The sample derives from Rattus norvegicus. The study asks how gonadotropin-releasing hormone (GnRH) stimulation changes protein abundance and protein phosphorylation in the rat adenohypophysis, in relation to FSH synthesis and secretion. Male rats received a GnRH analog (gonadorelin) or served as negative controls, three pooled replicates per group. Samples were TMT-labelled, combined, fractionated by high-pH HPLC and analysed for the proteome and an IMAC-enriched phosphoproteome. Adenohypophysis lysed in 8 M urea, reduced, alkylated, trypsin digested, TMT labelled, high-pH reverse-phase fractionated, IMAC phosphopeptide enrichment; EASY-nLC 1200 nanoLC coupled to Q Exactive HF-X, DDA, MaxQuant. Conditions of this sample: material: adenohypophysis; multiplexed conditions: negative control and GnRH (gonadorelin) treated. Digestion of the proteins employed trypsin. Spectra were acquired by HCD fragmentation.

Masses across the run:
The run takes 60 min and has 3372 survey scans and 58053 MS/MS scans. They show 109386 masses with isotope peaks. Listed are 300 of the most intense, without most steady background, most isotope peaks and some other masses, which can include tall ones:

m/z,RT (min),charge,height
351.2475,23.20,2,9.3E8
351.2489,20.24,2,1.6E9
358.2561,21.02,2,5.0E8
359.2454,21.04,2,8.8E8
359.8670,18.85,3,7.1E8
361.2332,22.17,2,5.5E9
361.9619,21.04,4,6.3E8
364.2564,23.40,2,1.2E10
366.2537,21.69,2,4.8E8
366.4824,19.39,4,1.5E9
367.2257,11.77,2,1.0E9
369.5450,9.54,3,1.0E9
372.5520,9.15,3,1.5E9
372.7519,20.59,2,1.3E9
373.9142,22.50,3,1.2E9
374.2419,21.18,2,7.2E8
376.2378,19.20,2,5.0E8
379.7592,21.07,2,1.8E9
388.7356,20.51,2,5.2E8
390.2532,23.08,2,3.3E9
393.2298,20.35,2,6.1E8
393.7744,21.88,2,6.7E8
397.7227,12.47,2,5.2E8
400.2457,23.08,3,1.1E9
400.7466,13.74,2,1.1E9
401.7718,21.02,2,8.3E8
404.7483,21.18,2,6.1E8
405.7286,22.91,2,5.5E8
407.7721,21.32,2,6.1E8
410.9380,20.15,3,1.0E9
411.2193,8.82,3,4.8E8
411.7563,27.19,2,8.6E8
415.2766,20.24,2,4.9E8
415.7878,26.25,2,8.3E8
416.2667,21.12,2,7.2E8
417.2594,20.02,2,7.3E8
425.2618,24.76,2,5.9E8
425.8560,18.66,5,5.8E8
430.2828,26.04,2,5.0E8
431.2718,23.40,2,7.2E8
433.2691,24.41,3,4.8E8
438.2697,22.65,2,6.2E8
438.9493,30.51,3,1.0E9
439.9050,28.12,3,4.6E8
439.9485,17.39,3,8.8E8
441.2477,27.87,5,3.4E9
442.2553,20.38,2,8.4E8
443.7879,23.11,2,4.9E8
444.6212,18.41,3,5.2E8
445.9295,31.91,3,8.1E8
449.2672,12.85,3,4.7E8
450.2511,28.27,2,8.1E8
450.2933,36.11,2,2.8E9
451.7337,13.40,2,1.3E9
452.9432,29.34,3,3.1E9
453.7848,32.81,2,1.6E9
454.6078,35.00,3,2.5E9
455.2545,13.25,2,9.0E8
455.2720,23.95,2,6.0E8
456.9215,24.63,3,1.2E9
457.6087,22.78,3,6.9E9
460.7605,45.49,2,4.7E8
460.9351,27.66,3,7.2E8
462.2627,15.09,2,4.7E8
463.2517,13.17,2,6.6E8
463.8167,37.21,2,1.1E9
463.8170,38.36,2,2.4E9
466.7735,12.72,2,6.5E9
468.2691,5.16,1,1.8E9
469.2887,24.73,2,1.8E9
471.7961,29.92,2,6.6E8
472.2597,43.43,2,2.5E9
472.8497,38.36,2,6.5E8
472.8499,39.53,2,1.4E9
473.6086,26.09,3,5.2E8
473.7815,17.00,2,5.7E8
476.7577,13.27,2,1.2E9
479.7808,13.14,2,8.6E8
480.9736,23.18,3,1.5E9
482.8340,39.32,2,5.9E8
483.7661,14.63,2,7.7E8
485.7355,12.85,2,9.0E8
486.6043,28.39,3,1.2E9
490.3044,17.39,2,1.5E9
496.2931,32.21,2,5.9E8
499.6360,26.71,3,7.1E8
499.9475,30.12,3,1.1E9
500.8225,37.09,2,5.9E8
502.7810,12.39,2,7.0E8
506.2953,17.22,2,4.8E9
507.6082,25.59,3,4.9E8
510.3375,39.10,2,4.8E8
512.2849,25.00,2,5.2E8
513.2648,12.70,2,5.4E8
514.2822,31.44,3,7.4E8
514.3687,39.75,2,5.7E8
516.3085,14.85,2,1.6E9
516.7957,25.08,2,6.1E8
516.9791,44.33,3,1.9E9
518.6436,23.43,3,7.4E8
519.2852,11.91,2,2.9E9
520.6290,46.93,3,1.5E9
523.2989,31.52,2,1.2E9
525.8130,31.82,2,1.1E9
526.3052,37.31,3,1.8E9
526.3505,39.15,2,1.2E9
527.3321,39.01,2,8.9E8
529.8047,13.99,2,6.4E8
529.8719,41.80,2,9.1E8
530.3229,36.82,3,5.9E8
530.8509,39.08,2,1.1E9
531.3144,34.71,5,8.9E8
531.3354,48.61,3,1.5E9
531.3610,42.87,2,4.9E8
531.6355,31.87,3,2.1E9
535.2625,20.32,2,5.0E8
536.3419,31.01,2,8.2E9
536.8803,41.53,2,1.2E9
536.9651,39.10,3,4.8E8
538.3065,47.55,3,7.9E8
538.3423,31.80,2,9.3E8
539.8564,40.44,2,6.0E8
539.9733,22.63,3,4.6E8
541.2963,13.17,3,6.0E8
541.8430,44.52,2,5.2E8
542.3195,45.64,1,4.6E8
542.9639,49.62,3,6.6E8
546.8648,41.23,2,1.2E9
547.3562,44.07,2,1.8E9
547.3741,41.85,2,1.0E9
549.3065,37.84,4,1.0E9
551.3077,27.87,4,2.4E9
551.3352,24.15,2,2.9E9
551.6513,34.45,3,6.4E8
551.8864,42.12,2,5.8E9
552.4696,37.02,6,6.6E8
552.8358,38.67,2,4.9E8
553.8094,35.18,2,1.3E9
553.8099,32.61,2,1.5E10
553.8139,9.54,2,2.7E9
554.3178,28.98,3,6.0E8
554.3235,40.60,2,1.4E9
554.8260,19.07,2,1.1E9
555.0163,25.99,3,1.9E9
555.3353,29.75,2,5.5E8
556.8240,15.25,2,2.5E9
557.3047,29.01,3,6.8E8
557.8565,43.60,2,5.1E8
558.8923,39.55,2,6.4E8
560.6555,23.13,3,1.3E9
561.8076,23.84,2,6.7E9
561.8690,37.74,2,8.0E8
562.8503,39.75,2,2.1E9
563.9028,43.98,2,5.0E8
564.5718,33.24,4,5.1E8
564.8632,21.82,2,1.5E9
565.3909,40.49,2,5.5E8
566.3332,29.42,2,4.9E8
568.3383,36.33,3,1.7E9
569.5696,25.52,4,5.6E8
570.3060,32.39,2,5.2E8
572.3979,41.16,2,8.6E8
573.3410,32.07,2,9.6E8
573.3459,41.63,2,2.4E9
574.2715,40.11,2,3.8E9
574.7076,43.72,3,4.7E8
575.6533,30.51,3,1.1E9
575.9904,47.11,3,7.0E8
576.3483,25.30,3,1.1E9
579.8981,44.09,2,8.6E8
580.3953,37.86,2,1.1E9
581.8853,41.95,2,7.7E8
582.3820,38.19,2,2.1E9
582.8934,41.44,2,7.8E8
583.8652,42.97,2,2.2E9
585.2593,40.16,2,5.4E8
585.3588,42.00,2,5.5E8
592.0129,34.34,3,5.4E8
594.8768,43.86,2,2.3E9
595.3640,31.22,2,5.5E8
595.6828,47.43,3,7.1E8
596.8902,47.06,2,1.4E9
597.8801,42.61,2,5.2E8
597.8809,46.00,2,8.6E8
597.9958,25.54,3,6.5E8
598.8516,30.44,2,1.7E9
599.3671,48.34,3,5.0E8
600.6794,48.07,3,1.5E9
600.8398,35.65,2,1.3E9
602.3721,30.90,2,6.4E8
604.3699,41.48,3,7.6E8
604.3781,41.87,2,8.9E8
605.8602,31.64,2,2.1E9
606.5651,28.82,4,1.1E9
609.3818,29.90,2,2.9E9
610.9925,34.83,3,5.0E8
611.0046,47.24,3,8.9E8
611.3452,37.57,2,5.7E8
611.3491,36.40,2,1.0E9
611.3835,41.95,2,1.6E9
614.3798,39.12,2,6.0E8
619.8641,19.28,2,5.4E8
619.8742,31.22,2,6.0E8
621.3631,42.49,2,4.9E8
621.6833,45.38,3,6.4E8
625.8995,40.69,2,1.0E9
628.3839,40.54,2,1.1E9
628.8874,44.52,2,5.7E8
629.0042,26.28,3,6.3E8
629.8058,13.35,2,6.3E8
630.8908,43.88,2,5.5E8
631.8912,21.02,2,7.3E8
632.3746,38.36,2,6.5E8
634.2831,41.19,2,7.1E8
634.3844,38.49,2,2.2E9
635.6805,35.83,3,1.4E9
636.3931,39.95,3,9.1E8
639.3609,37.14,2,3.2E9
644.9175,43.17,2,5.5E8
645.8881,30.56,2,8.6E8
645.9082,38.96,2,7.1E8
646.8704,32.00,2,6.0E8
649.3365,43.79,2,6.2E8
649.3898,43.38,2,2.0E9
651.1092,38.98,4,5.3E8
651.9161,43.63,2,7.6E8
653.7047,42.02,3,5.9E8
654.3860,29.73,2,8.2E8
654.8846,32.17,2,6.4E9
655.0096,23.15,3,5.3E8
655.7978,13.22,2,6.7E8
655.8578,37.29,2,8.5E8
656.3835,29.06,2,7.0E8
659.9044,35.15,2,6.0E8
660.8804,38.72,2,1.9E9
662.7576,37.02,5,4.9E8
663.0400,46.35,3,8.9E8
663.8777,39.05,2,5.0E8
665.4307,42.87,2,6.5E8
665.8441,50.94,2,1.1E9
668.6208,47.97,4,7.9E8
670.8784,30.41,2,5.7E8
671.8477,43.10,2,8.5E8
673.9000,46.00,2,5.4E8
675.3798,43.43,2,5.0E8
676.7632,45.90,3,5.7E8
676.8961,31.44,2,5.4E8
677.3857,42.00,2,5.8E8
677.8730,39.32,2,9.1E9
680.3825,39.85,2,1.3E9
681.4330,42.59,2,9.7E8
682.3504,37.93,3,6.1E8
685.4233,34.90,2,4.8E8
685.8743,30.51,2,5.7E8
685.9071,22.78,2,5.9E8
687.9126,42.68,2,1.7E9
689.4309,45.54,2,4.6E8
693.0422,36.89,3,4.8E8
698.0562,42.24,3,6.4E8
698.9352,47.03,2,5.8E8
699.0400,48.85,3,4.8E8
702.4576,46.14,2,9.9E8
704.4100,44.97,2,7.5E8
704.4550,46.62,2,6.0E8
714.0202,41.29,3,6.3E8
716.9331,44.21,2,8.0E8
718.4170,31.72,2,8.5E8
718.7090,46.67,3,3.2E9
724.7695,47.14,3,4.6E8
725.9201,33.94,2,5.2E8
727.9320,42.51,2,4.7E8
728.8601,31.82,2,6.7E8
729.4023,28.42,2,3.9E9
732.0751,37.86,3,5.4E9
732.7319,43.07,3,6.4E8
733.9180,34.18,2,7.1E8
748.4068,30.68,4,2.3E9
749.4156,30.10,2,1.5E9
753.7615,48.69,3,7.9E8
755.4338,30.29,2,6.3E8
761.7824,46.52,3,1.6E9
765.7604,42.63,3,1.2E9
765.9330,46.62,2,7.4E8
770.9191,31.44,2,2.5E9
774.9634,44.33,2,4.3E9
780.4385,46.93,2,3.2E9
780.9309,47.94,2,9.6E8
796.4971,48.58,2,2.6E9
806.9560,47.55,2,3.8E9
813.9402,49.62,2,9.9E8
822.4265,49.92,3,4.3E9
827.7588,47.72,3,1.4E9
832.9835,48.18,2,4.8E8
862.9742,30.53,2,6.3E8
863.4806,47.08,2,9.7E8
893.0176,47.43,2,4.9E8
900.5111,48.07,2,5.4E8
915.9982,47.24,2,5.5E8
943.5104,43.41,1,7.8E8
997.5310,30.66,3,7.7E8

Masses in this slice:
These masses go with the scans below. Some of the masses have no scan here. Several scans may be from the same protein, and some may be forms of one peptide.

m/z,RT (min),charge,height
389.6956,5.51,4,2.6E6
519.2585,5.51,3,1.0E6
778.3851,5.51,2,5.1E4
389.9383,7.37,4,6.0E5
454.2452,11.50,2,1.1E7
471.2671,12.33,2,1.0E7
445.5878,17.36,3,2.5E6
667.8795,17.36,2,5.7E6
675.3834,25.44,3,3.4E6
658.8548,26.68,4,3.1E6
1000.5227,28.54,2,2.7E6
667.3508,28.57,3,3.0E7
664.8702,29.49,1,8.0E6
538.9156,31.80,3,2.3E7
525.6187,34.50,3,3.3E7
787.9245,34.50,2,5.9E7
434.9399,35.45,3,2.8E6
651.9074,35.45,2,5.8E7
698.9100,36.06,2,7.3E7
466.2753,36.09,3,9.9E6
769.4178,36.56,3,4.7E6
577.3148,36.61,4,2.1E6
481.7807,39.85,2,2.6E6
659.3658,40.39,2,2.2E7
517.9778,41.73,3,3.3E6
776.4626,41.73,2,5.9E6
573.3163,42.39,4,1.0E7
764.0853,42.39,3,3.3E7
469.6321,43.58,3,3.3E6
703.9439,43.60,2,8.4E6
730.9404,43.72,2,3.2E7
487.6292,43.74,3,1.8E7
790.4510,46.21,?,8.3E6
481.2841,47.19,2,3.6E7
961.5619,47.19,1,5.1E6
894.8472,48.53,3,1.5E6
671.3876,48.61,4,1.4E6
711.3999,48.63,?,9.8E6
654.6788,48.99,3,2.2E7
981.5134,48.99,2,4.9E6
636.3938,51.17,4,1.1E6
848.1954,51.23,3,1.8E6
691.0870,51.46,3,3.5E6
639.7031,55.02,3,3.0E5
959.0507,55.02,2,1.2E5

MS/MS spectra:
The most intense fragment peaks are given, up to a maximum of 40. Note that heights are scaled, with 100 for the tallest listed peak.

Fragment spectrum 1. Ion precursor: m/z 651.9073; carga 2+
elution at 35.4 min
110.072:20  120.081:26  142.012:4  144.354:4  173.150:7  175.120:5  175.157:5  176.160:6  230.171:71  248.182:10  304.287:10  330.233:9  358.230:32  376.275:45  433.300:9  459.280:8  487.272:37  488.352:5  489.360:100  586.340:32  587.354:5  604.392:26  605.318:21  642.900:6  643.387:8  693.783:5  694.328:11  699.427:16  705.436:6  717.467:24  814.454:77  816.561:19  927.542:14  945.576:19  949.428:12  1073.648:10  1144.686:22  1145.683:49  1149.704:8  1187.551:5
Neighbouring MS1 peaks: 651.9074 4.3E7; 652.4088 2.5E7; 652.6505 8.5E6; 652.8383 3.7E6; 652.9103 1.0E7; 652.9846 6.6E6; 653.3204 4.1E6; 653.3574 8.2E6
First choice: [+229.1629]-QEVIDIK[+229.1629] [high, 99%]
Protein: Endoplasmic reticulum aminopeptidase 1 (Erap1, Q9JJ22)
Peak assignments:
489.360: y2
814.454: b5
230.171: whole tag
376.275: y1
487.272: b2
358.230: b1
586.340: b3
604.392: y3
717.467: y4
945.576: y6
699.427: b4
927.542: b6
330.233: a1
643.387: p-NH3++
459.280: a2
642.900: p-H2O++
587.354: y3-NH3

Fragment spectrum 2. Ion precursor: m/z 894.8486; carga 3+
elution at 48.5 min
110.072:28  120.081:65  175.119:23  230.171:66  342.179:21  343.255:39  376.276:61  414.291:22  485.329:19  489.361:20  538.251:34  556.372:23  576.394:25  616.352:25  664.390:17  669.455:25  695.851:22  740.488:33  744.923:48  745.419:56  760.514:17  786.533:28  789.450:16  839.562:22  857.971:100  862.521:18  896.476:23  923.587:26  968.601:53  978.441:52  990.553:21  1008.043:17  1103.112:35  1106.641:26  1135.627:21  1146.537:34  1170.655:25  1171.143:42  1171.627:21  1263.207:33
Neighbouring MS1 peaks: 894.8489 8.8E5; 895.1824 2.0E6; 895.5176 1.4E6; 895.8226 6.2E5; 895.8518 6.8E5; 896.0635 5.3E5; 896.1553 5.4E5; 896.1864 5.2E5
First choice: [+229.1629]-LAAALAVEPEPERPIPVMPLPSR [high, 99%]
Protein: Adenylyltransferase and sulfurtransferase MOCS3 (Mocs3, A0ABK0L1R3)
Peak assignments:
857.971: y15++
230.171: whole tag
745.419: y13++ 13C
968.601: b8
744.923: y13++
343.255: b1
740.488: b6
1106.641: y10
669.455: b5
175.119: y1
556.372: b4
839.562: b7
414.291: b2
342.179: y3-NH3
485.329: b3

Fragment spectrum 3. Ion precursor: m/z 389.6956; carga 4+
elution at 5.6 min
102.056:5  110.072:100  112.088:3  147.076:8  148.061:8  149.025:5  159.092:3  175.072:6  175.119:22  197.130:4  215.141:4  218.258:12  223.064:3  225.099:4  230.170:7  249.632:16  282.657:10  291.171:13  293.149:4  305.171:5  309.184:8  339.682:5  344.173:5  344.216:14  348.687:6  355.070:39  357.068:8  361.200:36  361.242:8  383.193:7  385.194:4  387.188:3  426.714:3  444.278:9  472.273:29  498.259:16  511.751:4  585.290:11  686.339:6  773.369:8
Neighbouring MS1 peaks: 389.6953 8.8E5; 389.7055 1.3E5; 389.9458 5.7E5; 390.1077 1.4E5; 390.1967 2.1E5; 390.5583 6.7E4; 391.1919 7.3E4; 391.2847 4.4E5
First choice: [+229.1629]-NQHSSSTSHWR [high, 99%]
Protein: Endoplasmic reticulum aminopeptidase 1 (Erap1, Q9JJ22)
Peak assignments:
110.072: immonium H
361.200: y2
472.273: b2
175.119: y1
249.632: y3++
498.259: y3
344.216: b1
585.290: y4
444.278: a2
773.369: y6
147.076: int SS-CO
383.193: b5-H2O++
230.170: whole tag
348.687: b4++
686.339: y5
175.072: int SS
305.171: b3++
344.173: y2-NH3
339.682: b4-H2O++
385.194: p-H2O++++
225.099: int HS
293.149: y4++
387.188: y6++
426.714: b6-H2O++
159.092: immonium W
112.088: immonium R-NH3

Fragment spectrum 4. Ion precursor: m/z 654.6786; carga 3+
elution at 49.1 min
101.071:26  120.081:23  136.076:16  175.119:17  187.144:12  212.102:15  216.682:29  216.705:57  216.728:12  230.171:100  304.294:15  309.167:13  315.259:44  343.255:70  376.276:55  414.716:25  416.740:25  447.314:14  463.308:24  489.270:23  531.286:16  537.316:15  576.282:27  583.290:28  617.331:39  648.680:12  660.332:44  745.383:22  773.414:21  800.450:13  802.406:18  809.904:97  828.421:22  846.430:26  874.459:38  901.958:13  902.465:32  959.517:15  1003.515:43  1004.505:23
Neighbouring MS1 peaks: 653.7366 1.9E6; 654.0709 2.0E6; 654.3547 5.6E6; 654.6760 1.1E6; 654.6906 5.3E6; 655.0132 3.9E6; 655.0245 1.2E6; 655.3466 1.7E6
First choice: [+229.1629]-C[+57.0215]VQQTIETIEENIR [high, 99%]
Protein: Endoplasmic reticulum aminopeptidase 1 (Erap1, Q9JJ22)
Peak assignments:
230.171: whole tag
660.332: y5
1003.515: y8
617.331: b3
874.459: y7
846.430: b5
101.071: immonium Q
489.270: b2
745.383: b4
828.421: b5-H2O
773.414: y6
175.119: y1
531.286: y4
959.517: b6
648.680: p-H2O+++

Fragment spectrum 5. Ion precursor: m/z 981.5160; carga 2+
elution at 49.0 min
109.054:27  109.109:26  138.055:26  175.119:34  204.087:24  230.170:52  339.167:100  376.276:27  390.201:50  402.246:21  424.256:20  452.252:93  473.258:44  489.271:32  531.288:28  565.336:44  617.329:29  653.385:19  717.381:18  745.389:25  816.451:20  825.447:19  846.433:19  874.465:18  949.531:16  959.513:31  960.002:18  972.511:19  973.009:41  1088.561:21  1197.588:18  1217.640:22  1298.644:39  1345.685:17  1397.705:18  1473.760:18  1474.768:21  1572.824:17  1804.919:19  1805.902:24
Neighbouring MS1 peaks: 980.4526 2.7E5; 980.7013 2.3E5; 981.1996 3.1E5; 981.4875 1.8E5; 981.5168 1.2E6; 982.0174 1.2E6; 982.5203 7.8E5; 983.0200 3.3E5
Same neutral mass as scan 4, in a different charge state and at about the same time. The peaks in common include scan 4's b2, b3, b4, b5, b6, y1, y4 and y7.
First choice: [+229.1629]-C[+57.0215]VQQTIETIEENIR [high, 99%]
Protein: Endoplasmic reticulum aminopeptidase 1 (Erap1, Q9JJ22)
Peak assignments:
230.170: whole tag
390.201: b1
973.009: p-NH3++
175.119: y1
489.271: b2
959.513: b6
617.329: b3
531.288: y4
745.389: b4
1217.640: y10
402.246: y3
1474.768: y12 13C
1088.561: b7
972.511: p-H2O++
846.433: b5
874.465: y7
1473.760: y12
1572.824: y13
1345.685: y11

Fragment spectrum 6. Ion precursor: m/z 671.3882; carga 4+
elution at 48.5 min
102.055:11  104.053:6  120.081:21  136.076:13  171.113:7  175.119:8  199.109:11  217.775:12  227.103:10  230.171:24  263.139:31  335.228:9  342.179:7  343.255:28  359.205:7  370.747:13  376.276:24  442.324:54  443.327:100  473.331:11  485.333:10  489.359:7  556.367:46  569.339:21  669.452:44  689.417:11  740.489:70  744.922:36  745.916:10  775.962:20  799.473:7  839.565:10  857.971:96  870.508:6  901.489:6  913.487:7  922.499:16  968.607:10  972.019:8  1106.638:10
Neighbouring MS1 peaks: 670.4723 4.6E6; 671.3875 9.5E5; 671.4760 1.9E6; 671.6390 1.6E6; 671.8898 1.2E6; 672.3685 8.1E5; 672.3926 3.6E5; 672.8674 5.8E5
Same neutral mass as scan 2, in a different charge state and at about the same time. Shared peaks include scan 2's b5, b6, b7, b8, y1, y10, y13++ and y15++.
First choice: [+229.1629]-LAAALAVEPEPERPIPVMPLPSR [high, 99%]
Protein: Adenylyltransferase and sulfurtransferase MOCS3 (Mocs3, A0ABK0L1R3)
Peak assignments:
857.971: y15++
740.489: b6
556.367: b4
669.452: b5
744.922: y13++
343.255: b1
230.171: whole tag
569.339: y5
922.499: y16++
102.055: immonium E
199.109: int EP-CO
839.565: b7
968.607: b8
227.103: int EP
485.333: b3
1106.638: y10
175.119: y1
972.019: y17++
171.113: int AV
913.487: y16-H2O++
342.179: y3-NH3
359.205: y3
104.053: immonium M

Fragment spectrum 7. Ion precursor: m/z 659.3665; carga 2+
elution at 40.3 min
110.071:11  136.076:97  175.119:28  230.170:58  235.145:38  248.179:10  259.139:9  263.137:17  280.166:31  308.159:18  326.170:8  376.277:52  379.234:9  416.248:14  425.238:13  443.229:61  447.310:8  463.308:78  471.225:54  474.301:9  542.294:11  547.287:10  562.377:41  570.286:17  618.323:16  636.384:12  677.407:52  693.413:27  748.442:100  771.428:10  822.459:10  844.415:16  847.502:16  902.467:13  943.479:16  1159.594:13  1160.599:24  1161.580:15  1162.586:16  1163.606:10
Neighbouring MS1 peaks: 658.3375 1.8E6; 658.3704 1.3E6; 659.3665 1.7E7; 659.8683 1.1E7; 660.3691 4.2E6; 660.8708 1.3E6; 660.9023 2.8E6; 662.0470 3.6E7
First choice: [+229.1629]-WMAPEVVTR [high, 99%]
Protein: Serine/threonine-protein kinase PAK 1 (Pak1, P35465) (or a close relative)
Peak assignments:
443.229: y8-NH3++
230.170: whole tag
175.119: y1
844.415: b5
618.323: b3
943.479: b6
416.248: b1
902.467: y8
771.428: y7
547.287: b2
259.139: y2-NH3
474.301: y4

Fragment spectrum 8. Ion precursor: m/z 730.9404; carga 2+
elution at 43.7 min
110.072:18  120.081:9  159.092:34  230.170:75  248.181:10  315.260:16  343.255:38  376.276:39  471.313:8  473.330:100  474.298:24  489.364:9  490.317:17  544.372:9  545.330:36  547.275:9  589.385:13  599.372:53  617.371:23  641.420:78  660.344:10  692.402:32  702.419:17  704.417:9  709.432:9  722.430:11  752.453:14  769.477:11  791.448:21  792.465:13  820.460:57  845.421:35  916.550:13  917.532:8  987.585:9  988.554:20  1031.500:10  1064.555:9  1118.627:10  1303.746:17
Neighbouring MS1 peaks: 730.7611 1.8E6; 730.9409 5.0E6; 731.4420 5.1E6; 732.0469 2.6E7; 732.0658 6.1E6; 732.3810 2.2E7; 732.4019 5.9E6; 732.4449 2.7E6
First choice: [+229.1629]-LMAFQPAPK[+229.1629] [high, 99%]
Protein: Pyrroline-5-carboxylate reductase 2 (Pycr2, Q6AY23)
Peak assignments:
473.330: y2
641.420: y4
230.170: whole tag
820.460: b5
376.276: y1
343.255: b1
545.330: b3
692.402: b4
474.298: b2
988.554: b7
315.260: a1
752.453: y5-NH3
792.465: a5
916.550: y6
769.477: y5
722.430: p-NH3++
1118.627: y8
120.081: immonium F
544.372: y3
987.585: y7

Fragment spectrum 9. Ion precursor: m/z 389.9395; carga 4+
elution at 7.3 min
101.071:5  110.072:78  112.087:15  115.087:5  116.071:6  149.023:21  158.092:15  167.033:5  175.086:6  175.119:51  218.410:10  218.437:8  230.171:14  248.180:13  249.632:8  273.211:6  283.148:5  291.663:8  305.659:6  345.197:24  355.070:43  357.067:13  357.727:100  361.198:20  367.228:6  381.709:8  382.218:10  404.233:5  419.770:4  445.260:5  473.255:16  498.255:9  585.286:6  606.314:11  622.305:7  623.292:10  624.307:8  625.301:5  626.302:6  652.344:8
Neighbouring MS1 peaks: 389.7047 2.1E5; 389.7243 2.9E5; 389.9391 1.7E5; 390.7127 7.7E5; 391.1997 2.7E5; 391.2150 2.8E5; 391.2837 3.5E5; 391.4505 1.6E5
Against scan 3, this peptide measures about 0.98 Da heavier. Recurring here: scan 3's y1, y2, y3, y3++ and y4. Moved by the same mass, divided by the ion's charge: that scan's b1 to 345.197, b2 to 473.255, b3++ to 305.659.
First choice: [+229.1629]-N[+0.9840]QHSSSTSHWR [high, 99%]
Protein: Endoplasmic reticulum aminopeptidase 1 (Erap1, Q9JJ22)
Peak assignments:
110.072: immonium H
175.119: y1
345.197: b1
361.198: y2
473.255: b2
112.087: immonium R-NH3
158.092: y1-NH3
230.171: whole tag
498.255: y3
249.632: y3++
305.659: b3++
585.286: y4
445.260: a2
101.071: immonium Q

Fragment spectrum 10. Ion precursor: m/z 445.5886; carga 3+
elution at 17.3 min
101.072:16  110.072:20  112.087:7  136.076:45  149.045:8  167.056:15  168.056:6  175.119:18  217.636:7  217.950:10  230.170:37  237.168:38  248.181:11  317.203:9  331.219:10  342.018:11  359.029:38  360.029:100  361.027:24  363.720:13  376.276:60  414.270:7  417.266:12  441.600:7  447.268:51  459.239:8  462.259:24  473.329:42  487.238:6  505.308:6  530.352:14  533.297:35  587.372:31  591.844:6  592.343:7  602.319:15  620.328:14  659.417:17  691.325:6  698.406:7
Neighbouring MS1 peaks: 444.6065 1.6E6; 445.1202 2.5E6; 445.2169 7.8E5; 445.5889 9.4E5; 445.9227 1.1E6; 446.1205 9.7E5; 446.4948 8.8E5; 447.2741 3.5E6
First choice: [+229.1629]-TMASQGGPK[+229.1629] [high, 99%]
Protein: Conserved oligomeric Golgi complex subunit 3 (Cog3, A0ABK0LEZ8)
Peak assignments:
376.276: y1
473.329: y2
237.168: y2++
230.170: whole tag
533.297: b3
587.372: y4
462.259: b2
101.072: immonium Q
602.319: b4-H2O
620.328: b4
530.352: y3
331.219: b1
698.406: y5-NH3

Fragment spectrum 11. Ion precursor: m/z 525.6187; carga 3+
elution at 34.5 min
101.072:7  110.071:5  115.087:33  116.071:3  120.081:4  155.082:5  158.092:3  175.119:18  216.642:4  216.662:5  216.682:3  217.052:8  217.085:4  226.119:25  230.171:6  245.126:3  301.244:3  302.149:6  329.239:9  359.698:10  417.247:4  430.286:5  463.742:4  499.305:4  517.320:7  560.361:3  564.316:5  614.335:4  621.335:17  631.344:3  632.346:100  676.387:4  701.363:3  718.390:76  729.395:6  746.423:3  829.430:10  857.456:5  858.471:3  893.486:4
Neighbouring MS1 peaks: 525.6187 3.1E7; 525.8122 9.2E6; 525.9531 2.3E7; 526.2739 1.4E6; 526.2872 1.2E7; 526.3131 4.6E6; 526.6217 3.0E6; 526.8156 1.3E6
First choice: [+229.1629]-VTSDPQPGFLER [high, 99%]
Protein: Transmembrane protein 43 (Tmem43, Q5XIP9)
Peak assignments:
632.346: b4
718.390: y6
226.119: int PQ
175.119: y1
621.335: y5
359.698: y6++
329.239: b1
517.320: b3
101.072: immonium Q
302.149: int PGF
230.171: whole tag
729.395: b5
430.286: b2
155.082: int PG
564.316: y4
857.456: b6
417.247: y3
499.305: b3-H2O
120.081: immonium F
463.742: y8-NH3++
614.335: b4-H2O
701.363: y6-NH3
301.244: a1
158.092: y1-NH3

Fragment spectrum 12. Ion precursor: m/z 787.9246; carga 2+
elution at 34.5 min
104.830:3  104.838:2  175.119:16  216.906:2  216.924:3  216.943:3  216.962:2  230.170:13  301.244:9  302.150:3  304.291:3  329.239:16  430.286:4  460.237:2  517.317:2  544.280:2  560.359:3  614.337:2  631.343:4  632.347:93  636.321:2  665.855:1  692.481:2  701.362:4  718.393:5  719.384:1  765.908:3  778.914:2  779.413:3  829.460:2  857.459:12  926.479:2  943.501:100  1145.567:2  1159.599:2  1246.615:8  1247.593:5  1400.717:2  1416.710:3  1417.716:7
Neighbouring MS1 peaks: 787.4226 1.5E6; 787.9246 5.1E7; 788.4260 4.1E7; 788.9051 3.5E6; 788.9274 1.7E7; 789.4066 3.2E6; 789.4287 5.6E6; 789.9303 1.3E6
The same neutral mass as scan 11, at another charge and at about the same time. Shared peaks include scan 11's b1, b2, b3, b4, b6, y1 and y6.
First choice: [+229.1629]-VTSDPQPGFLER [high, 99%]
Protein: Transmembrane protein 43 (Tmem43, Q5XIP9)
Peak assignments:
943.501: y8
632.347: b4
329.239: b1
175.119: y1
230.170: whole tag
857.459: b6
301.244: a1
1246.615: y11
718.393: y6
701.362: y6-NH3
430.286: b2
779.413: p-NH3++
302.150: int PGF
1400.717: b11
778.914: p-H2O++
829.460: a6
926.479: y8-NH3
1145.567: y10
517.317: b3
614.337: b4-H2O
544.280: int PGFLE

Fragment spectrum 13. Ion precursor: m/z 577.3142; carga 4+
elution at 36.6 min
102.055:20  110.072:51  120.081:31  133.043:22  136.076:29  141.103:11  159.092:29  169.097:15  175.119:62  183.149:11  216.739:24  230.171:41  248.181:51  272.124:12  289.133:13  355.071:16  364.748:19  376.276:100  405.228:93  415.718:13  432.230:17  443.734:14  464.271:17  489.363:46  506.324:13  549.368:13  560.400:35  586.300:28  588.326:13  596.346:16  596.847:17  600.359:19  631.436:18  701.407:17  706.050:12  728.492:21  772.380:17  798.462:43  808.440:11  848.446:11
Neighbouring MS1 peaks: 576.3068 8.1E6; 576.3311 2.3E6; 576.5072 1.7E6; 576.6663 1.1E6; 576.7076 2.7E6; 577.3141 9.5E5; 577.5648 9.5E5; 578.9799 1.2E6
First choice: [+229.1629]-ELQTM[+15.9949]ADQETVSPAAIK[+229.1629] [high, 99%]
Protein: a variant or close relative of Pyrroline-5-carboxylate reductase 2 (Pycr2, Q6AY23)
Peak assignments:
376.276: y1
489.363: y2
230.171: whole tag
560.400: y3
728.492: y5
102.055: immonium E
364.748: y5++
600.359: b3
631.436: y4
701.407: b4
848.446: b5

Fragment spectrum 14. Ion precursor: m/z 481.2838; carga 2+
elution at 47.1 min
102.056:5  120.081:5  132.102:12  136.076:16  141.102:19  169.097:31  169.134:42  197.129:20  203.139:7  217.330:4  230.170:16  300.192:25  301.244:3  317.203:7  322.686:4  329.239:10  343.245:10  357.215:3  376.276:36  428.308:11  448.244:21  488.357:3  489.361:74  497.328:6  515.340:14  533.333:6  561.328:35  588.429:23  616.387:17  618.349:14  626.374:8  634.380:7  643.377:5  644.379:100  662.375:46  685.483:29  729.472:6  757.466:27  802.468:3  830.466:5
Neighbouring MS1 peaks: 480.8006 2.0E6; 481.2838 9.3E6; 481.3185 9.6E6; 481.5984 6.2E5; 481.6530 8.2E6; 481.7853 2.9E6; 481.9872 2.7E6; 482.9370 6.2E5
First choice: [+229.1629]-SMLTPAL [high, 99%]
Protein: Serine hydrolase RBBP9 (Rbbp9, O88350)
Peak assignments:
662.375: b4
561.328: b3
300.192: y3
448.244: b2
230.170: whole tag
132.102: y1
317.203: b1
203.139: y2
634.380: a4
533.333: a3
830.466: b6
802.468: a6

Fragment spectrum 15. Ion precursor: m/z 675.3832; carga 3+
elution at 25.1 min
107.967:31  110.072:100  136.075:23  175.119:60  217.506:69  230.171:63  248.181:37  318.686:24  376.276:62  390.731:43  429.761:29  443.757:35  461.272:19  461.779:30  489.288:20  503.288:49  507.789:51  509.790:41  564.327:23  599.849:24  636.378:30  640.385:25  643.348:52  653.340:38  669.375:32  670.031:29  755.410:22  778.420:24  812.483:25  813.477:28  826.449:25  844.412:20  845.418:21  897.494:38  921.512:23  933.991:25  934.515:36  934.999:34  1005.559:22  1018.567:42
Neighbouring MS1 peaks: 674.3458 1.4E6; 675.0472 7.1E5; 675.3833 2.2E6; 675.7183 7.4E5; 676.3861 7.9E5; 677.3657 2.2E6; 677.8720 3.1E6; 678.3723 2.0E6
First choice: [+229.1629]-ARPPEPQPPSTPAPPVR selected as M+1 [fairly high, 85%]
Protein: Shroom family member 2 (Shroom2, A0ABK0LPP2)
Peak assignments:
230.171: whole tag
175.119: y1
503.288: b7++
390.731: b5++
1018.567: y10
509.790: y10++
669.375: p-NH3+++
636.378: y6
778.420: b13++
921.512: y9
1005.559: b7

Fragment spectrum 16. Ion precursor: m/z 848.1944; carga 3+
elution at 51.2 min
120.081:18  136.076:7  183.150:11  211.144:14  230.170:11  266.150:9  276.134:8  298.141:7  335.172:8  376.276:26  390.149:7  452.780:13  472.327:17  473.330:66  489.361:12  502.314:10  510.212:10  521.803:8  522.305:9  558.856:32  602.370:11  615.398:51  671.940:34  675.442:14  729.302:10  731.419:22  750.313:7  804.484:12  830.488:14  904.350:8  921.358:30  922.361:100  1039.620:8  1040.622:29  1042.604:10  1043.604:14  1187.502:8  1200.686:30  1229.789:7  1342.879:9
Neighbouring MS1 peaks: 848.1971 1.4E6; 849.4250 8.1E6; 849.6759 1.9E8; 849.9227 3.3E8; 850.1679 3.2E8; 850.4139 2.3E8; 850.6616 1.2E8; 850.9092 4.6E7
First choice: [+229.1629]-TK[+229.1629]TDVIILPEAVEWIK[+229.1629] [fairly high, 90%]
Protein: Endoplasmic reticulum aminopeptidase 1 (Erap1, Q9JJ22)
Peak assignments:
615.398: b7++
671.940: b8++
558.856: b6++
1200.686: y8
376.276: y1
675.442: y3
452.780: b4++
804.484: y4
489.361: y2
230.170: whole tag
502.314: b5++
1342.879: b8
1229.789: b7
298.141: int PEA

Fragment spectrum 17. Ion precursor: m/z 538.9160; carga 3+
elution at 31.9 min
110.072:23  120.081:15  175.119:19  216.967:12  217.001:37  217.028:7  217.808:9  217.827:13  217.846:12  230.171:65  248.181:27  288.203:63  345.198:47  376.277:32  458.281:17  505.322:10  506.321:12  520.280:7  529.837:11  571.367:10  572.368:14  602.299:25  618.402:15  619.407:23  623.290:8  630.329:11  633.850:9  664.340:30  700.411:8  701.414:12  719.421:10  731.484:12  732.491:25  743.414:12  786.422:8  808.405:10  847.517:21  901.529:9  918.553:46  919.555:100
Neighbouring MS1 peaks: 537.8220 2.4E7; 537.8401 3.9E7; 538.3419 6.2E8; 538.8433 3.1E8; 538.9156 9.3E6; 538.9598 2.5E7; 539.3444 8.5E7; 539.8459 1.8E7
First choice: no reliable match

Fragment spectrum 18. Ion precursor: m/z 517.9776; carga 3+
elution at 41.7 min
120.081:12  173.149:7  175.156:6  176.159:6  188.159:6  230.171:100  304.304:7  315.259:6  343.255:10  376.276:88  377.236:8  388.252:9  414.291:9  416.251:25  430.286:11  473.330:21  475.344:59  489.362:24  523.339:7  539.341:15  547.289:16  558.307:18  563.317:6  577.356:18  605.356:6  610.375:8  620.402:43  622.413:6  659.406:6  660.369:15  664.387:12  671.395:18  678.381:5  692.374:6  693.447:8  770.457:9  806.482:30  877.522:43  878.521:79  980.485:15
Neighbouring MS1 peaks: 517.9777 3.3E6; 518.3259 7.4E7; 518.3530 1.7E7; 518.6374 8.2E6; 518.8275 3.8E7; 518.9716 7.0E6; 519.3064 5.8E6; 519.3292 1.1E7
First choice: [+229.1629]-VNDLVATAYK[+229.1629] [high, 99%]
Protein: Conserved oligomeric Golgi complex subunit 3 (Cog3, A0ABK0LEZ8)
Peak assignments:
230.171: whole tag
376.276: y1
558.307: b3
671.395: b4
539.341: y2
770.457: b5
610.375: y3

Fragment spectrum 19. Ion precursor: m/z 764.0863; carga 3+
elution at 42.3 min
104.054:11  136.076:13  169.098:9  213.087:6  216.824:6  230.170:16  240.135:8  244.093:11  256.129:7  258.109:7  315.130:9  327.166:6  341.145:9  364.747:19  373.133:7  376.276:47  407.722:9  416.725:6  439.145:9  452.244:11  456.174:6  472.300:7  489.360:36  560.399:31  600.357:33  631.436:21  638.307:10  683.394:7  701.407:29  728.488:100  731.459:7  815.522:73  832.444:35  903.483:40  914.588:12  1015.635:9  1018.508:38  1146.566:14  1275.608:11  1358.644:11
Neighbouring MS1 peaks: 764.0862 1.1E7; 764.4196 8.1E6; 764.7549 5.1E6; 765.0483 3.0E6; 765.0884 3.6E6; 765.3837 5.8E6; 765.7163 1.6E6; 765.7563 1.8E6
Compared with scan 13, the neutral mass is about 15.99 Da lighter. The peaks in common include scan 13's b3, b4, y1, y2, y3, y4, y5 and y5++. Shifted by that mass: scan 13's b5 to 832.444.
First choice: [+229.1629]-ELQTMADQETVSPAAIK[+229.1629] [high, 99%]
Protein: a variant or close relative of Pyrroline-5-carboxylate reductase 2 (Pycr2, Q6AY23)
Peak assignments:
728.488: y5
815.522: y6
376.276: y1
903.483: b6
1018.508: b7
489.360: y2
832.444: b5
600.357: b3
560.399: y3
701.407: b4
631.436: y4
364.747: y5++
230.170: whole tag
1146.566: b8
914.588: y7
1275.608: b9
244.093: int DQ
104.054: immonium M
1358.644: b10-H2O
169.098: int PA
315.130: int ADQ
1015.635: y8
240.135: int PAA
256.129: int SPA
472.300: b2
373.133: int DQE
258.109: int QE
683.394: b4-H2O
327.166: int SPAA

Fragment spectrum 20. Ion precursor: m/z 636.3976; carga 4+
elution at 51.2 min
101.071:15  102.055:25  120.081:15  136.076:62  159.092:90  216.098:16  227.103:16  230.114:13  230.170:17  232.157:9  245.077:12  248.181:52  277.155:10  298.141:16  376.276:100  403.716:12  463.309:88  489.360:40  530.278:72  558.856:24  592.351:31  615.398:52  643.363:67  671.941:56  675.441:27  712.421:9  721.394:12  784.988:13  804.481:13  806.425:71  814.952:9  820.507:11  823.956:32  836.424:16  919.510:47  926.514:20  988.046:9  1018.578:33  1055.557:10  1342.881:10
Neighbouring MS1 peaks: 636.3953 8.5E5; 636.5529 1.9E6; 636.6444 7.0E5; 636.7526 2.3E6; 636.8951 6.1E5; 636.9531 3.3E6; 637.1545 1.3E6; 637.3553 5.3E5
The same neutral mass as scan 16, at another charge and at about the same time. Shared peaks include scan 16's b6++, b7++, b8, b8++, y1, y2, y3 and y4.
First choice: [+229.1629]-TK[+229.1629]TDVIILPEAVEWIK[+229.1629] [fairly high, 90%]
Protein: Endoplasmic reticulum aminopeptidase 1 (Erap1, Q9JJ22)
Peak assignments:
376.276: y1
159.092: immonium W
671.941: b8++
615.398: b7++
489.360: y2
675.441: y3
102.055: immonium E
558.856: b6++
230.170: whole tag
298.141: int PEA
804.481: y4
784.988: b10++
820.507: b11++
1342.881: b8

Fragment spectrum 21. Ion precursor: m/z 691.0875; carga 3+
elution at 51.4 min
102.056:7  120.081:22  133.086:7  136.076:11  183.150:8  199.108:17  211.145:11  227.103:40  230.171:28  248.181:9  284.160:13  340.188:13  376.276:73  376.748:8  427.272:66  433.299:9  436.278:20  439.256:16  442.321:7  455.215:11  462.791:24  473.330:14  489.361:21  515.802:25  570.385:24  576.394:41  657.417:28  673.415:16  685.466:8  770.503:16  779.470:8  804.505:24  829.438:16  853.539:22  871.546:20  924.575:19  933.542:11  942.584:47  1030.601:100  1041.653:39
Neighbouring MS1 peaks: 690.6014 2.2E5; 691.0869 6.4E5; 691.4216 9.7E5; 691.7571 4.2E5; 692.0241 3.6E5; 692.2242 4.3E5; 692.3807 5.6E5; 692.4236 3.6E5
First choice: [+229.1629]-VLQSLTAVPELDSLK[+229.1629] [high, 99%]
Protein: Adenylyltransferase and sulfurtransferase MOCS3 (Mocs3, A0ABK0L1R3)
Peak assignments:
1030.601: y7
376.276: y1
942.584: b7
576.394: y3
227.103: int PE
1041.653: b8
657.417: b4
230.171: whole tag
515.802: y7++
804.505: y5
570.385: b3
853.539: b6-H2O
489.361: y2
871.546: b6
924.575: b7-H2O
199.108: int PE-CO
673.415: y4-H2O
439.256: int VPEL
770.503: b5
340.188: int PEL
455.215: int PELD
933.542: y6
102.056: immonium E
442.321: b2

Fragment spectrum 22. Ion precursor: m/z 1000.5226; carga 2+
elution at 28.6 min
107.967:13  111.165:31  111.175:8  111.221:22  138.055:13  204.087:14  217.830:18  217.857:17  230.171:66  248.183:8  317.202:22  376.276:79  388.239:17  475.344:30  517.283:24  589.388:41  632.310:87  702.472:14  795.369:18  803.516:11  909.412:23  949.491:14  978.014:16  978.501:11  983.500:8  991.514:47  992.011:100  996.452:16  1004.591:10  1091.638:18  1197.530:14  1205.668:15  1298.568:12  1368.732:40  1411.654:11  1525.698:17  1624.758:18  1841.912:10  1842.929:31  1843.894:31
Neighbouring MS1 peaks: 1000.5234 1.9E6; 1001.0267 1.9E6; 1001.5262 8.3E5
First choice: [+229.1629]-SAEDYNSSNTLNVK[+229.1629] [high, 99%]
Protein: Serine/threonine-protein kinase PAK 1 (Pak1, P35465)
Peak assignments:
992.011: p-NH3++
632.310: b4
376.276: y1
230.171: whole tag
991.514: p-H2O++
589.388: y3
1368.732: y10
475.344: y2
517.283: b3
909.412: b6
317.202: b1
1624.758: b13
795.369: b5
388.239: b2
1525.698: b12
996.452: b7
1205.668: y9
702.472: y4
1197.530: b9
1298.568: b10
1411.654: b11
803.516: y5
1004.591: y7

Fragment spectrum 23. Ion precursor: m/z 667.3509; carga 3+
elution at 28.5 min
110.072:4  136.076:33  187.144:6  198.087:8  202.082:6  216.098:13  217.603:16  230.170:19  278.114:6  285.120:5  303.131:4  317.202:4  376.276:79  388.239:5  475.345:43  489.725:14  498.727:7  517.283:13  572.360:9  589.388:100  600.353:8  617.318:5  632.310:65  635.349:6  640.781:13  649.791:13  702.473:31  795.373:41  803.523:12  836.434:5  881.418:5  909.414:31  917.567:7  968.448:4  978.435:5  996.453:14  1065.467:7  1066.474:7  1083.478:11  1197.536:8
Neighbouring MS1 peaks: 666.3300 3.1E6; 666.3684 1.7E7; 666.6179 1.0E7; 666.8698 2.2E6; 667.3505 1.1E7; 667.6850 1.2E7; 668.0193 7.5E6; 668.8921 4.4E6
The same neutral mass as scan 22, at another charge and at about the same time. The peaks in common include scan 22's b6, b7, b9, y1, y2, y3, y4 and y5.
First choice: [+229.1629]-SAEDYNSSNTLNVK[+229.1629] [high, 99%]
Protein: Serine/threonine-protein kinase PAK 1 (Pak1, P35465)
Peak assignments:
589.388: y3
376.276: y1
632.310: b4
475.345: y2
795.373: b5
136.076: immonium Y
909.414: b6
702.473: y4
230.170: whole tag
996.453: b7
216.098: int NT
517.283: b3
803.523: y5
1083.478: b8
572.360: y3-NH3
1197.536: b9
198.087: int NT-H2O
1066.474: b8-H2O 13C
1065.467: b8-H2O
917.567: y6
202.082: int NS
278.114: int YN
978.435: b7-H2O
285.120: int SNT-H2O
388.239: b2
881.418: a6
968.448: a7
303.131: int SNT
317.202: b1

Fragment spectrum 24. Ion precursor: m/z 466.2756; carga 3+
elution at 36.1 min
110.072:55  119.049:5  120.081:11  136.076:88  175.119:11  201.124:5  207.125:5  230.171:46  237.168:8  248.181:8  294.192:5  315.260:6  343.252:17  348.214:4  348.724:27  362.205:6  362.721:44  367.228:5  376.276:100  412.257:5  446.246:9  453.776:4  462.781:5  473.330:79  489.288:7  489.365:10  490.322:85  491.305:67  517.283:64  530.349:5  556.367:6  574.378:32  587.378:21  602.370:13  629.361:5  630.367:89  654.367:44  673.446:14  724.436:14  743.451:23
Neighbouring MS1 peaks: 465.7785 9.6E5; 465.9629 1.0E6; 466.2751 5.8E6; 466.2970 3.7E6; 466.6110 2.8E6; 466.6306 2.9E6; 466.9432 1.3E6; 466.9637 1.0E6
First choice: [+229.1629]-ESALLYDK[+229.1629] [high, 99%]
Protein: Endoplasmic reticulum aminopeptidase 1 (Erap1, Q9JJ22)
Peak assignments:
376.276: y1
630.367: b4
136.076: immonium Y
491.305: y2
517.283: b3
230.171: whole tag
654.367: y3
743.451: b5
602.370: a4
446.246: b2
489.288: a3
Likely interfering peptide: [+229.1629]-LFPHVTPK[+229.1629] (3+, m/z 466.30): y2 473.330, b2 490.322, y3 574.378, b3 587.378, y4 673.446, b4 724.436

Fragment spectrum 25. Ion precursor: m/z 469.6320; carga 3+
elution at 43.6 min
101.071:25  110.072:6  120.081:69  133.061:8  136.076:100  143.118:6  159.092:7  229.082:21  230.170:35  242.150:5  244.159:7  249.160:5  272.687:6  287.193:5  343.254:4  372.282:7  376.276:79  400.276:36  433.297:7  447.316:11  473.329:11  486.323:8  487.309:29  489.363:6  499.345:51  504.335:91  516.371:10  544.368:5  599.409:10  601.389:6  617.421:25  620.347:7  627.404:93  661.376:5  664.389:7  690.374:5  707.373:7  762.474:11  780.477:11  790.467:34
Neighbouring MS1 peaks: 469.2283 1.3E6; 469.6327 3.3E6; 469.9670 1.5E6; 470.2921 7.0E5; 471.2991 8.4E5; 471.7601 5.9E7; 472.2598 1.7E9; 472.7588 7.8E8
First choice: [+229.1629]-GIVQYLQK[+229.1629] [high, 99%]
Protein: Endoplasmic reticulum aminopeptidase 1 (Erap1, Q9JJ22)
Peak assignments:
136.076: immonium Y
627.404: b4
504.335: y2
376.276: y1
499.345: b3
400.276: b2
230.170: whole tag
790.467: b5
487.309: y2-NH3
617.421: y3
101.071: immonium Q
762.474: y4-H2O
780.477: y4
599.409: y3-H2O
486.323: y2-H2O
372.282: a2
244.159: y2-NH3++
287.193: b1
242.150: int LQ

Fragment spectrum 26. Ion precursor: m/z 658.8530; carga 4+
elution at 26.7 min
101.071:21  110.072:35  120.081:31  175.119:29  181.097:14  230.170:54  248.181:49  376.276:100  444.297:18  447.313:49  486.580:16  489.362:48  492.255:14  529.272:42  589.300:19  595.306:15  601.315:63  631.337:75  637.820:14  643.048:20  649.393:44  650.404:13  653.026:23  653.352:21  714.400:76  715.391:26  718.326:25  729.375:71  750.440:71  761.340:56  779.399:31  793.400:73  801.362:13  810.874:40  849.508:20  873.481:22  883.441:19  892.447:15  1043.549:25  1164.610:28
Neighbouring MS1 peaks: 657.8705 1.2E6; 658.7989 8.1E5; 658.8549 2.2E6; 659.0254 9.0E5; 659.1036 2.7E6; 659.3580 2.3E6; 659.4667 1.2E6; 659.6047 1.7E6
First choice: [+229.1629]-RRPDC[+57.0215]VVC[+57.0215]GQQPTVTC[+57.0215]LK[+229.1629] [fairly high, 90%]
Protein: Adenylyltransferase and sulfurtransferase MOCS3 (Mocs3, A0ABK0L1R3)
Peak assignments:
376.276: y1
793.400: b11++
750.440: y4
729.375: b10++
230.170: whole tag
489.362: y2
649.393: y3
529.272: b11+++
101.071: immonium Q
849.508: y5
883.441: b13-H2O++
486.580: b10+++
595.306: b13+++
892.447: b13++
Likely interfering peptide: [+229.1629]-EGGQLPPGHSVQDGVLR (3+, m/z 659.03): y1 175.119, y4 444.297, b4 601.315, b5 714.400, y8 873.481, y11 1164.610

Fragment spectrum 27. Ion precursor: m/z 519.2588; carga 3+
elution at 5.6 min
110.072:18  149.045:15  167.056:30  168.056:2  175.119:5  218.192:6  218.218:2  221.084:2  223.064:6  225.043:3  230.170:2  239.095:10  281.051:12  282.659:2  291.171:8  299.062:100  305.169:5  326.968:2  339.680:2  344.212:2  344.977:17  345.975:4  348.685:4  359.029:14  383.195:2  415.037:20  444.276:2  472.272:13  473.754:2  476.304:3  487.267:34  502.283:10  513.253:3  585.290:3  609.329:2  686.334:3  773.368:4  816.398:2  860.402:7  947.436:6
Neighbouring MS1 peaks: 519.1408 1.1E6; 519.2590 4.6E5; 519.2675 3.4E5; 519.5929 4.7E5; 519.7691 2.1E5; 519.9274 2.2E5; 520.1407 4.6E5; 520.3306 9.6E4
The same neutral mass as scan 3, in a different charge state and at about the same time. Shared peaks include scan 3's b1, b2, b3++, b4++, y1, y4, y5 and y6.
First choice: [+229.1629]-NQHSSSTSHWR [high, 99%]
Protein: Endoplasmic reticulum aminopeptidase 1 (Erap1, Q9JJ22)
Peak assignments:
110.072: immonium H
472.272: b2
860.402: y7
947.436: y8
175.119: y1
305.169: b3++
773.368: y6
348.685: b4++
686.334: y5
513.253: p-H2O+++
585.290: y4
339.680: b4-H2O++
444.276: a2
230.170: whole tag
344.212: b1
609.329: b3
383.195: b5-H2O++

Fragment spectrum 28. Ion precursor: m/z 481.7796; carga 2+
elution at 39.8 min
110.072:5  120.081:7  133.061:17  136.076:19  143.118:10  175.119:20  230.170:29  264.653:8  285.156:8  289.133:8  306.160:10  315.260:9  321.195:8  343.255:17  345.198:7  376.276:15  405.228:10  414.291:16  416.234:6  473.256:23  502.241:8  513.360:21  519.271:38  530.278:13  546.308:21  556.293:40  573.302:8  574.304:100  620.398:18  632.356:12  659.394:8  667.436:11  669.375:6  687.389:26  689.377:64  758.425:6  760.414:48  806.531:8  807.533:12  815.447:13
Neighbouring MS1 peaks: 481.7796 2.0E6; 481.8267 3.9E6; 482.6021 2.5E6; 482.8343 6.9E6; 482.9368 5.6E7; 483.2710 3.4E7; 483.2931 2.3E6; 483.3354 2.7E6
First choice: [+229.1629]-LAVPGYN [medium, 80%]
Protein: Cytochrome c oxidase copper chaperone COX11 (Cox11, D3ZNJ0), if the peptide is right
Peak assignments:
230.170: whole tag
513.360: b3
136.076: immonium Y
343.255: b1
133.061: y1
414.291: b2
667.436: b5
315.260: a1

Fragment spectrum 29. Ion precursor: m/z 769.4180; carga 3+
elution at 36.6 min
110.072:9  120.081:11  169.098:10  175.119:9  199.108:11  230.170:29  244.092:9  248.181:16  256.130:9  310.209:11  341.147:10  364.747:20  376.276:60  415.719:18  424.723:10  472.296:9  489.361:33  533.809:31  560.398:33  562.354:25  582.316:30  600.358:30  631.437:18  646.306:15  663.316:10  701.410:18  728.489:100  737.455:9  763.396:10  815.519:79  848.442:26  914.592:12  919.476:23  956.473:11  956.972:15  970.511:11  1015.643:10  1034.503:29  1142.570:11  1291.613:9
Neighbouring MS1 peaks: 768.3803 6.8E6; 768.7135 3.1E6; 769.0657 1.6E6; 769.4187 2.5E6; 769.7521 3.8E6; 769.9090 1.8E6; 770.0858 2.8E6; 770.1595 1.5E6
Same neutral mass as scan 13, at another charge and at about the same time. Shared peaks include that scan's b4, b5, y1, y2, y3, y4, y5 and y5++.
First choice: [+229.1629]-ELQTM[+15.9949]ADQETVSPAAIK[+229.1629] [high, 99%]
Protein: a variant or close relative of Pyrroline-5-carboxylate reductase 2 (Pycr2, Q6AY23)
Peak assignments:
728.489: y5
815.519: y6
376.276: y1
560.398: y3
489.361: y2
600.358: b3
1034.503: b7
230.170: whole tag
848.442: b5
919.476: b6
364.747: y5++
701.410: b4
631.437: y4
914.592: y7
970.511: b7-CH4SO
169.098: int PA
1015.643: y8
472.296: b2
1291.613: b9
256.130: int SPA
244.092: int DQ

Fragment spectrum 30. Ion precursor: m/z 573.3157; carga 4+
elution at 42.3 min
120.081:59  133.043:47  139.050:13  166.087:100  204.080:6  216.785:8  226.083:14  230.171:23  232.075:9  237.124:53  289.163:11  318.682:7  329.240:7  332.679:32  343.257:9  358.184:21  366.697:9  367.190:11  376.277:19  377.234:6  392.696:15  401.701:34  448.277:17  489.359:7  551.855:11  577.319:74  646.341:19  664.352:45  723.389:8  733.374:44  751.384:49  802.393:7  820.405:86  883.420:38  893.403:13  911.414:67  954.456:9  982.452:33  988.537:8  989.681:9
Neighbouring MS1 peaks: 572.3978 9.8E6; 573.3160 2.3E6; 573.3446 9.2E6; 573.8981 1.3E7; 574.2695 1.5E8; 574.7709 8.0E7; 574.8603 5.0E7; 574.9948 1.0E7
First choice: [+229.1629]-ELQTMADQETVSPAAIK[+229.1629] [low, 60%]
Protein: a variant or close relative of Pyrroline-5-carboxylate reductase 2 (Pycr2, Q6AY23), if the peptide is right
Peak assignments:
230.171: whole tag
376.277: y1
489.359: y2
Likely interfering peptide: [+229.1629]-FAESSC[+57.0215]AF (2+, m/z 574.27): y1 166.087, y2 237.124, b2 448.277, b3 577.319, b4 664.352, b5 751.384, b6 911.414, b7 982.452

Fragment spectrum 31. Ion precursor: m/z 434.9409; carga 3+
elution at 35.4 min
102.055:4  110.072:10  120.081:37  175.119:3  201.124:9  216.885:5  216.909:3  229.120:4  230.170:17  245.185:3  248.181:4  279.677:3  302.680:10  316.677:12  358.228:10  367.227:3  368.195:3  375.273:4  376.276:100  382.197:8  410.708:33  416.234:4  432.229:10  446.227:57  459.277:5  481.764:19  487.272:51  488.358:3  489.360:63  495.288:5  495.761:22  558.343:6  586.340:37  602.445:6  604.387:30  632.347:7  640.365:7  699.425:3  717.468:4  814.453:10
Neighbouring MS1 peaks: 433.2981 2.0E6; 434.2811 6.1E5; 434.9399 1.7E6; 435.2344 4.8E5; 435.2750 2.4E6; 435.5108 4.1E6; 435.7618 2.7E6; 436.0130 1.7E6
The same neutral mass as scan 1, in a different charge state and at about the same time. Shared peaks include that scan's b2, b3, b4, b5, y1, y2, y3 and y4.
First choice: [+229.1629]-QEVIDIK[+229.1629] [high, 99%]
Protein: Endoplasmic reticulum aminopeptidase 1 (Erap1, Q9JJ22)
Peak assignments:
376.276: y1
489.360: y2
487.272: b2
586.340: b3
604.387: y3
230.170: whole tag
814.453: b5
358.228: b1
201.124: int EV-CO
558.343: a3
459.277: a2
229.120: int EV
717.468: y4
102.055: immonium E
699.425: b4
245.185: y2++

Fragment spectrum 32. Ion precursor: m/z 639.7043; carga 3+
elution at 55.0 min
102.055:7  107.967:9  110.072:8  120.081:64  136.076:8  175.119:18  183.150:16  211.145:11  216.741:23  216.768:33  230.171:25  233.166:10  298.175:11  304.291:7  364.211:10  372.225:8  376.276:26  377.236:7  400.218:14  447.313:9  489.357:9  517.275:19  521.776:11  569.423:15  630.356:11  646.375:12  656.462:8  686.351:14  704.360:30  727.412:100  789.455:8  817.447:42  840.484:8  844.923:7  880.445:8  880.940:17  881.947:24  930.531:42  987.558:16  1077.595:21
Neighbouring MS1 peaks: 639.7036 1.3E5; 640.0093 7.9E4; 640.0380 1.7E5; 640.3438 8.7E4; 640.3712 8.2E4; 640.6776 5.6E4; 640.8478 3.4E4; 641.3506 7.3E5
First choice: [+229.1629]-GLGC[+57.0215]SLLFIPLGAVDR [fairly high, 90%]
Protein: Mannosyltransferase (Alg12, B1WBY3)
Peak assignments:
727.412: y7
120.081: immonium F
817.447: b6
930.531: b7
704.360: b5
230.171: whole tag
1077.595: b8
517.275: y5
175.119: y1
987.558: y9
183.150: int IP-CO
686.351: b5-H2O
211.145: int IP
630.356: y6
364.211: y7++
840.484: y8

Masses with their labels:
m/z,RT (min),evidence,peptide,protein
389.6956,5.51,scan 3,[+229.1629]-NQHSSSTSHWR,Erap1
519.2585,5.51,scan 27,[+229.1629]-NQHSSSTSHWR,Erap1
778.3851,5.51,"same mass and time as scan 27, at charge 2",[+229.1629]-NQHSSSTSHWR,Erap1
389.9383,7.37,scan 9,[+229.1629]-N[+0.9840]QHSSSTSHWR,Erap1
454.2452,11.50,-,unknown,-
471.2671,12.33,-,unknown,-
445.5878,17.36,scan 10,[+229.1629]-TMASQGGPK[+229.1629],Cog3
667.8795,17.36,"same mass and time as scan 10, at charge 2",[+229.1629]-TMASQGGPK[+229.1629],Cog3
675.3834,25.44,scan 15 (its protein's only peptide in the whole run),[+229.1629]-ARPPEPQPPSTPAPPVR selected as M+1,Shroom2 (rests on one peptide)
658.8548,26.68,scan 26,[+229.1629]-RRPDC[+57.0215]VVC[+57.0215]GQQPTVTC[+57.0215]LK[+229.1629],Mocs3
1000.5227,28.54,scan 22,[+229.1629]-SAEDYNSSNTLNVK[+229.1629],Pak1
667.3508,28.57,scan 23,[+229.1629]-SAEDYNSSNTLNVK[+229.1629],Pak1
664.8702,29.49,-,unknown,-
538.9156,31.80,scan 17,unknown,-
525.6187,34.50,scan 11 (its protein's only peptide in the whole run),[+229.1629]-VTSDPQPGFLER,Tmem43 (rests on one peptide)
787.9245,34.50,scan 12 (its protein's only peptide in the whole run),[+229.1629]-VTSDPQPGFLER,Tmem43 (rests on one peptide)
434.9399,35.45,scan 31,[+229.1629]-QEVIDIK[+229.1629],Erap1
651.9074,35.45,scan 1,[+229.1629]-QEVIDIK[+229.1629],Erap1
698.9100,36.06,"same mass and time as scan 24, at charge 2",[+229.1629]-ESALLYDK[+229.1629],Erap1
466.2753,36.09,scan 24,[+229.1629]-ESALLYDK[+229.1629],Erap1
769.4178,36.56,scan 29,[+229.1629]-ELQTM[+15.9949]ADQETVSPAAIK[+229.1629],a variant or close relative of Pycr2
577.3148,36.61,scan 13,[+229.1629]-ELQTM[+15.9949]ADQETVSPAAIK[+229.1629],a variant or close relative of Pycr2
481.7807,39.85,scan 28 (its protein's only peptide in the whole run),[+229.1629]-LAVPGYN (uncertain),"Cox11, if the peptide is right (rests on one peptide)"
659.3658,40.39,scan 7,[+229.1629]-WMAPEVVTR,Pak1 (or a close relative)
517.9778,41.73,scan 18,[+229.1629]-VNDLVATAYK[+229.1629],Cog3
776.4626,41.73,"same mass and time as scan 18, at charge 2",[+229.1629]-VNDLVATAYK[+229.1629],Cog3
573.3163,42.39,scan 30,[+229.1629]-ELQTMADQETVSPAAIK[+229.1629] (uncertain),"a variant or close relative of Pycr2, if the peptide is right"
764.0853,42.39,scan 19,[+229.1629]-ELQTMADQETVSPAAIK[+229.1629],a variant or close relative of Pycr2
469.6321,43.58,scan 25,[+229.1629]-GIVQYLQK[+229.1629],Erap1
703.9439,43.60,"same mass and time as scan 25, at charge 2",[+229.1629]-GIVQYLQK[+229.1629],Erap1
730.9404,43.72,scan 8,[+229.1629]-LMAFQPAPK[+229.1629],Pycr2
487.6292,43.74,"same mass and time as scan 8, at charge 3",[+229.1629]-LMAFQPAPK[+229.1629],Pycr2
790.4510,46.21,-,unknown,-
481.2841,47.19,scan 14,[+229.1629]-SMLTPAL,Rbbp9
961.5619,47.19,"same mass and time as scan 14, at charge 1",[+229.1629]-SMLTPAL,Rbbp9
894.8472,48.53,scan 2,[+229.1629]-LAAALAVEPEPERPIPVMPLPSR,Mocs3
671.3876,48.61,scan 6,[+229.1629]-LAAALAVEPEPERPIPVMPLPSR,Mocs3
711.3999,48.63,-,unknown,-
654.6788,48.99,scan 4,[+229.1629]-C[+57.0215]VQQTIETIEENIR,Erap1
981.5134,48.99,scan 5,[+229.1629]-C[+57.0215]VQQTIETIEENIR,Erap1
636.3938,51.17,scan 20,[+229.1629]-TK[+229.1629]TDVIILPEAVEWIK[+229.1629],Erap1
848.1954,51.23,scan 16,[+229.1629]-TK[+229.1629]TDVIILPEAVEWIK[+229.1629],Erap1
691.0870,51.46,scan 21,[+229.1629]-VLQSLTAVPELDSLK[+229.1629],Mocs3
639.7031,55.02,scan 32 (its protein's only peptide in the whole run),[+229.1629]-GLGC[+57.0215]SLLFIPLGAVDR,Alg12 (rests on one peptide)
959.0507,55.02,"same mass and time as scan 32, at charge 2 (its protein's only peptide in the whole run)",[+229.1629]-GLGC[+57.0215]SLLFIPLGAVDR,Alg12 (rests on one peptide)

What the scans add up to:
- Scans 1, 3, 4, 5, 9, 16, 20, 24, 25, 27 and 31: 6 peptides of Endoplasmic reticulum aminopeptidase 1 (Erap1, Q9JJ22). These scans cover residues 318-325, 449-456, 490-507, 573-588 and 896-909 of its 930 residues.
- Scans 2, 6, 21 and 26: 3 peptides of Adenylyltransferase and sulfurtransferase MOCS3 (Mocs3, A0ABK0L1R3). These scans cover residues 122-144, 385-402 and 516-530 of its 552 residues.
- Scans 7, 22 and 23: 2 peptides of Serine/threonine-protein kinase PAK 1 (Pak1, P35465). These scans cover residues 149-162 and 429-437 of its 544 residues. 1 of the peptides could also come from a close relative.
- Scans 8, 13, 19 and 29: 2 peptides of Pyrroline-5-carboxylate reductase 2 (Pycr2, Q6AY23) or of its close relatives. Scan 30 may belong here too.
- Scans 10 and 18: 2 peptides of Conserved oligomeric Golgi complex subunit 3 (Cog3, A0ABK0LEZ8). These scans cover residues 790-798 and 812-821 of its 887 residues.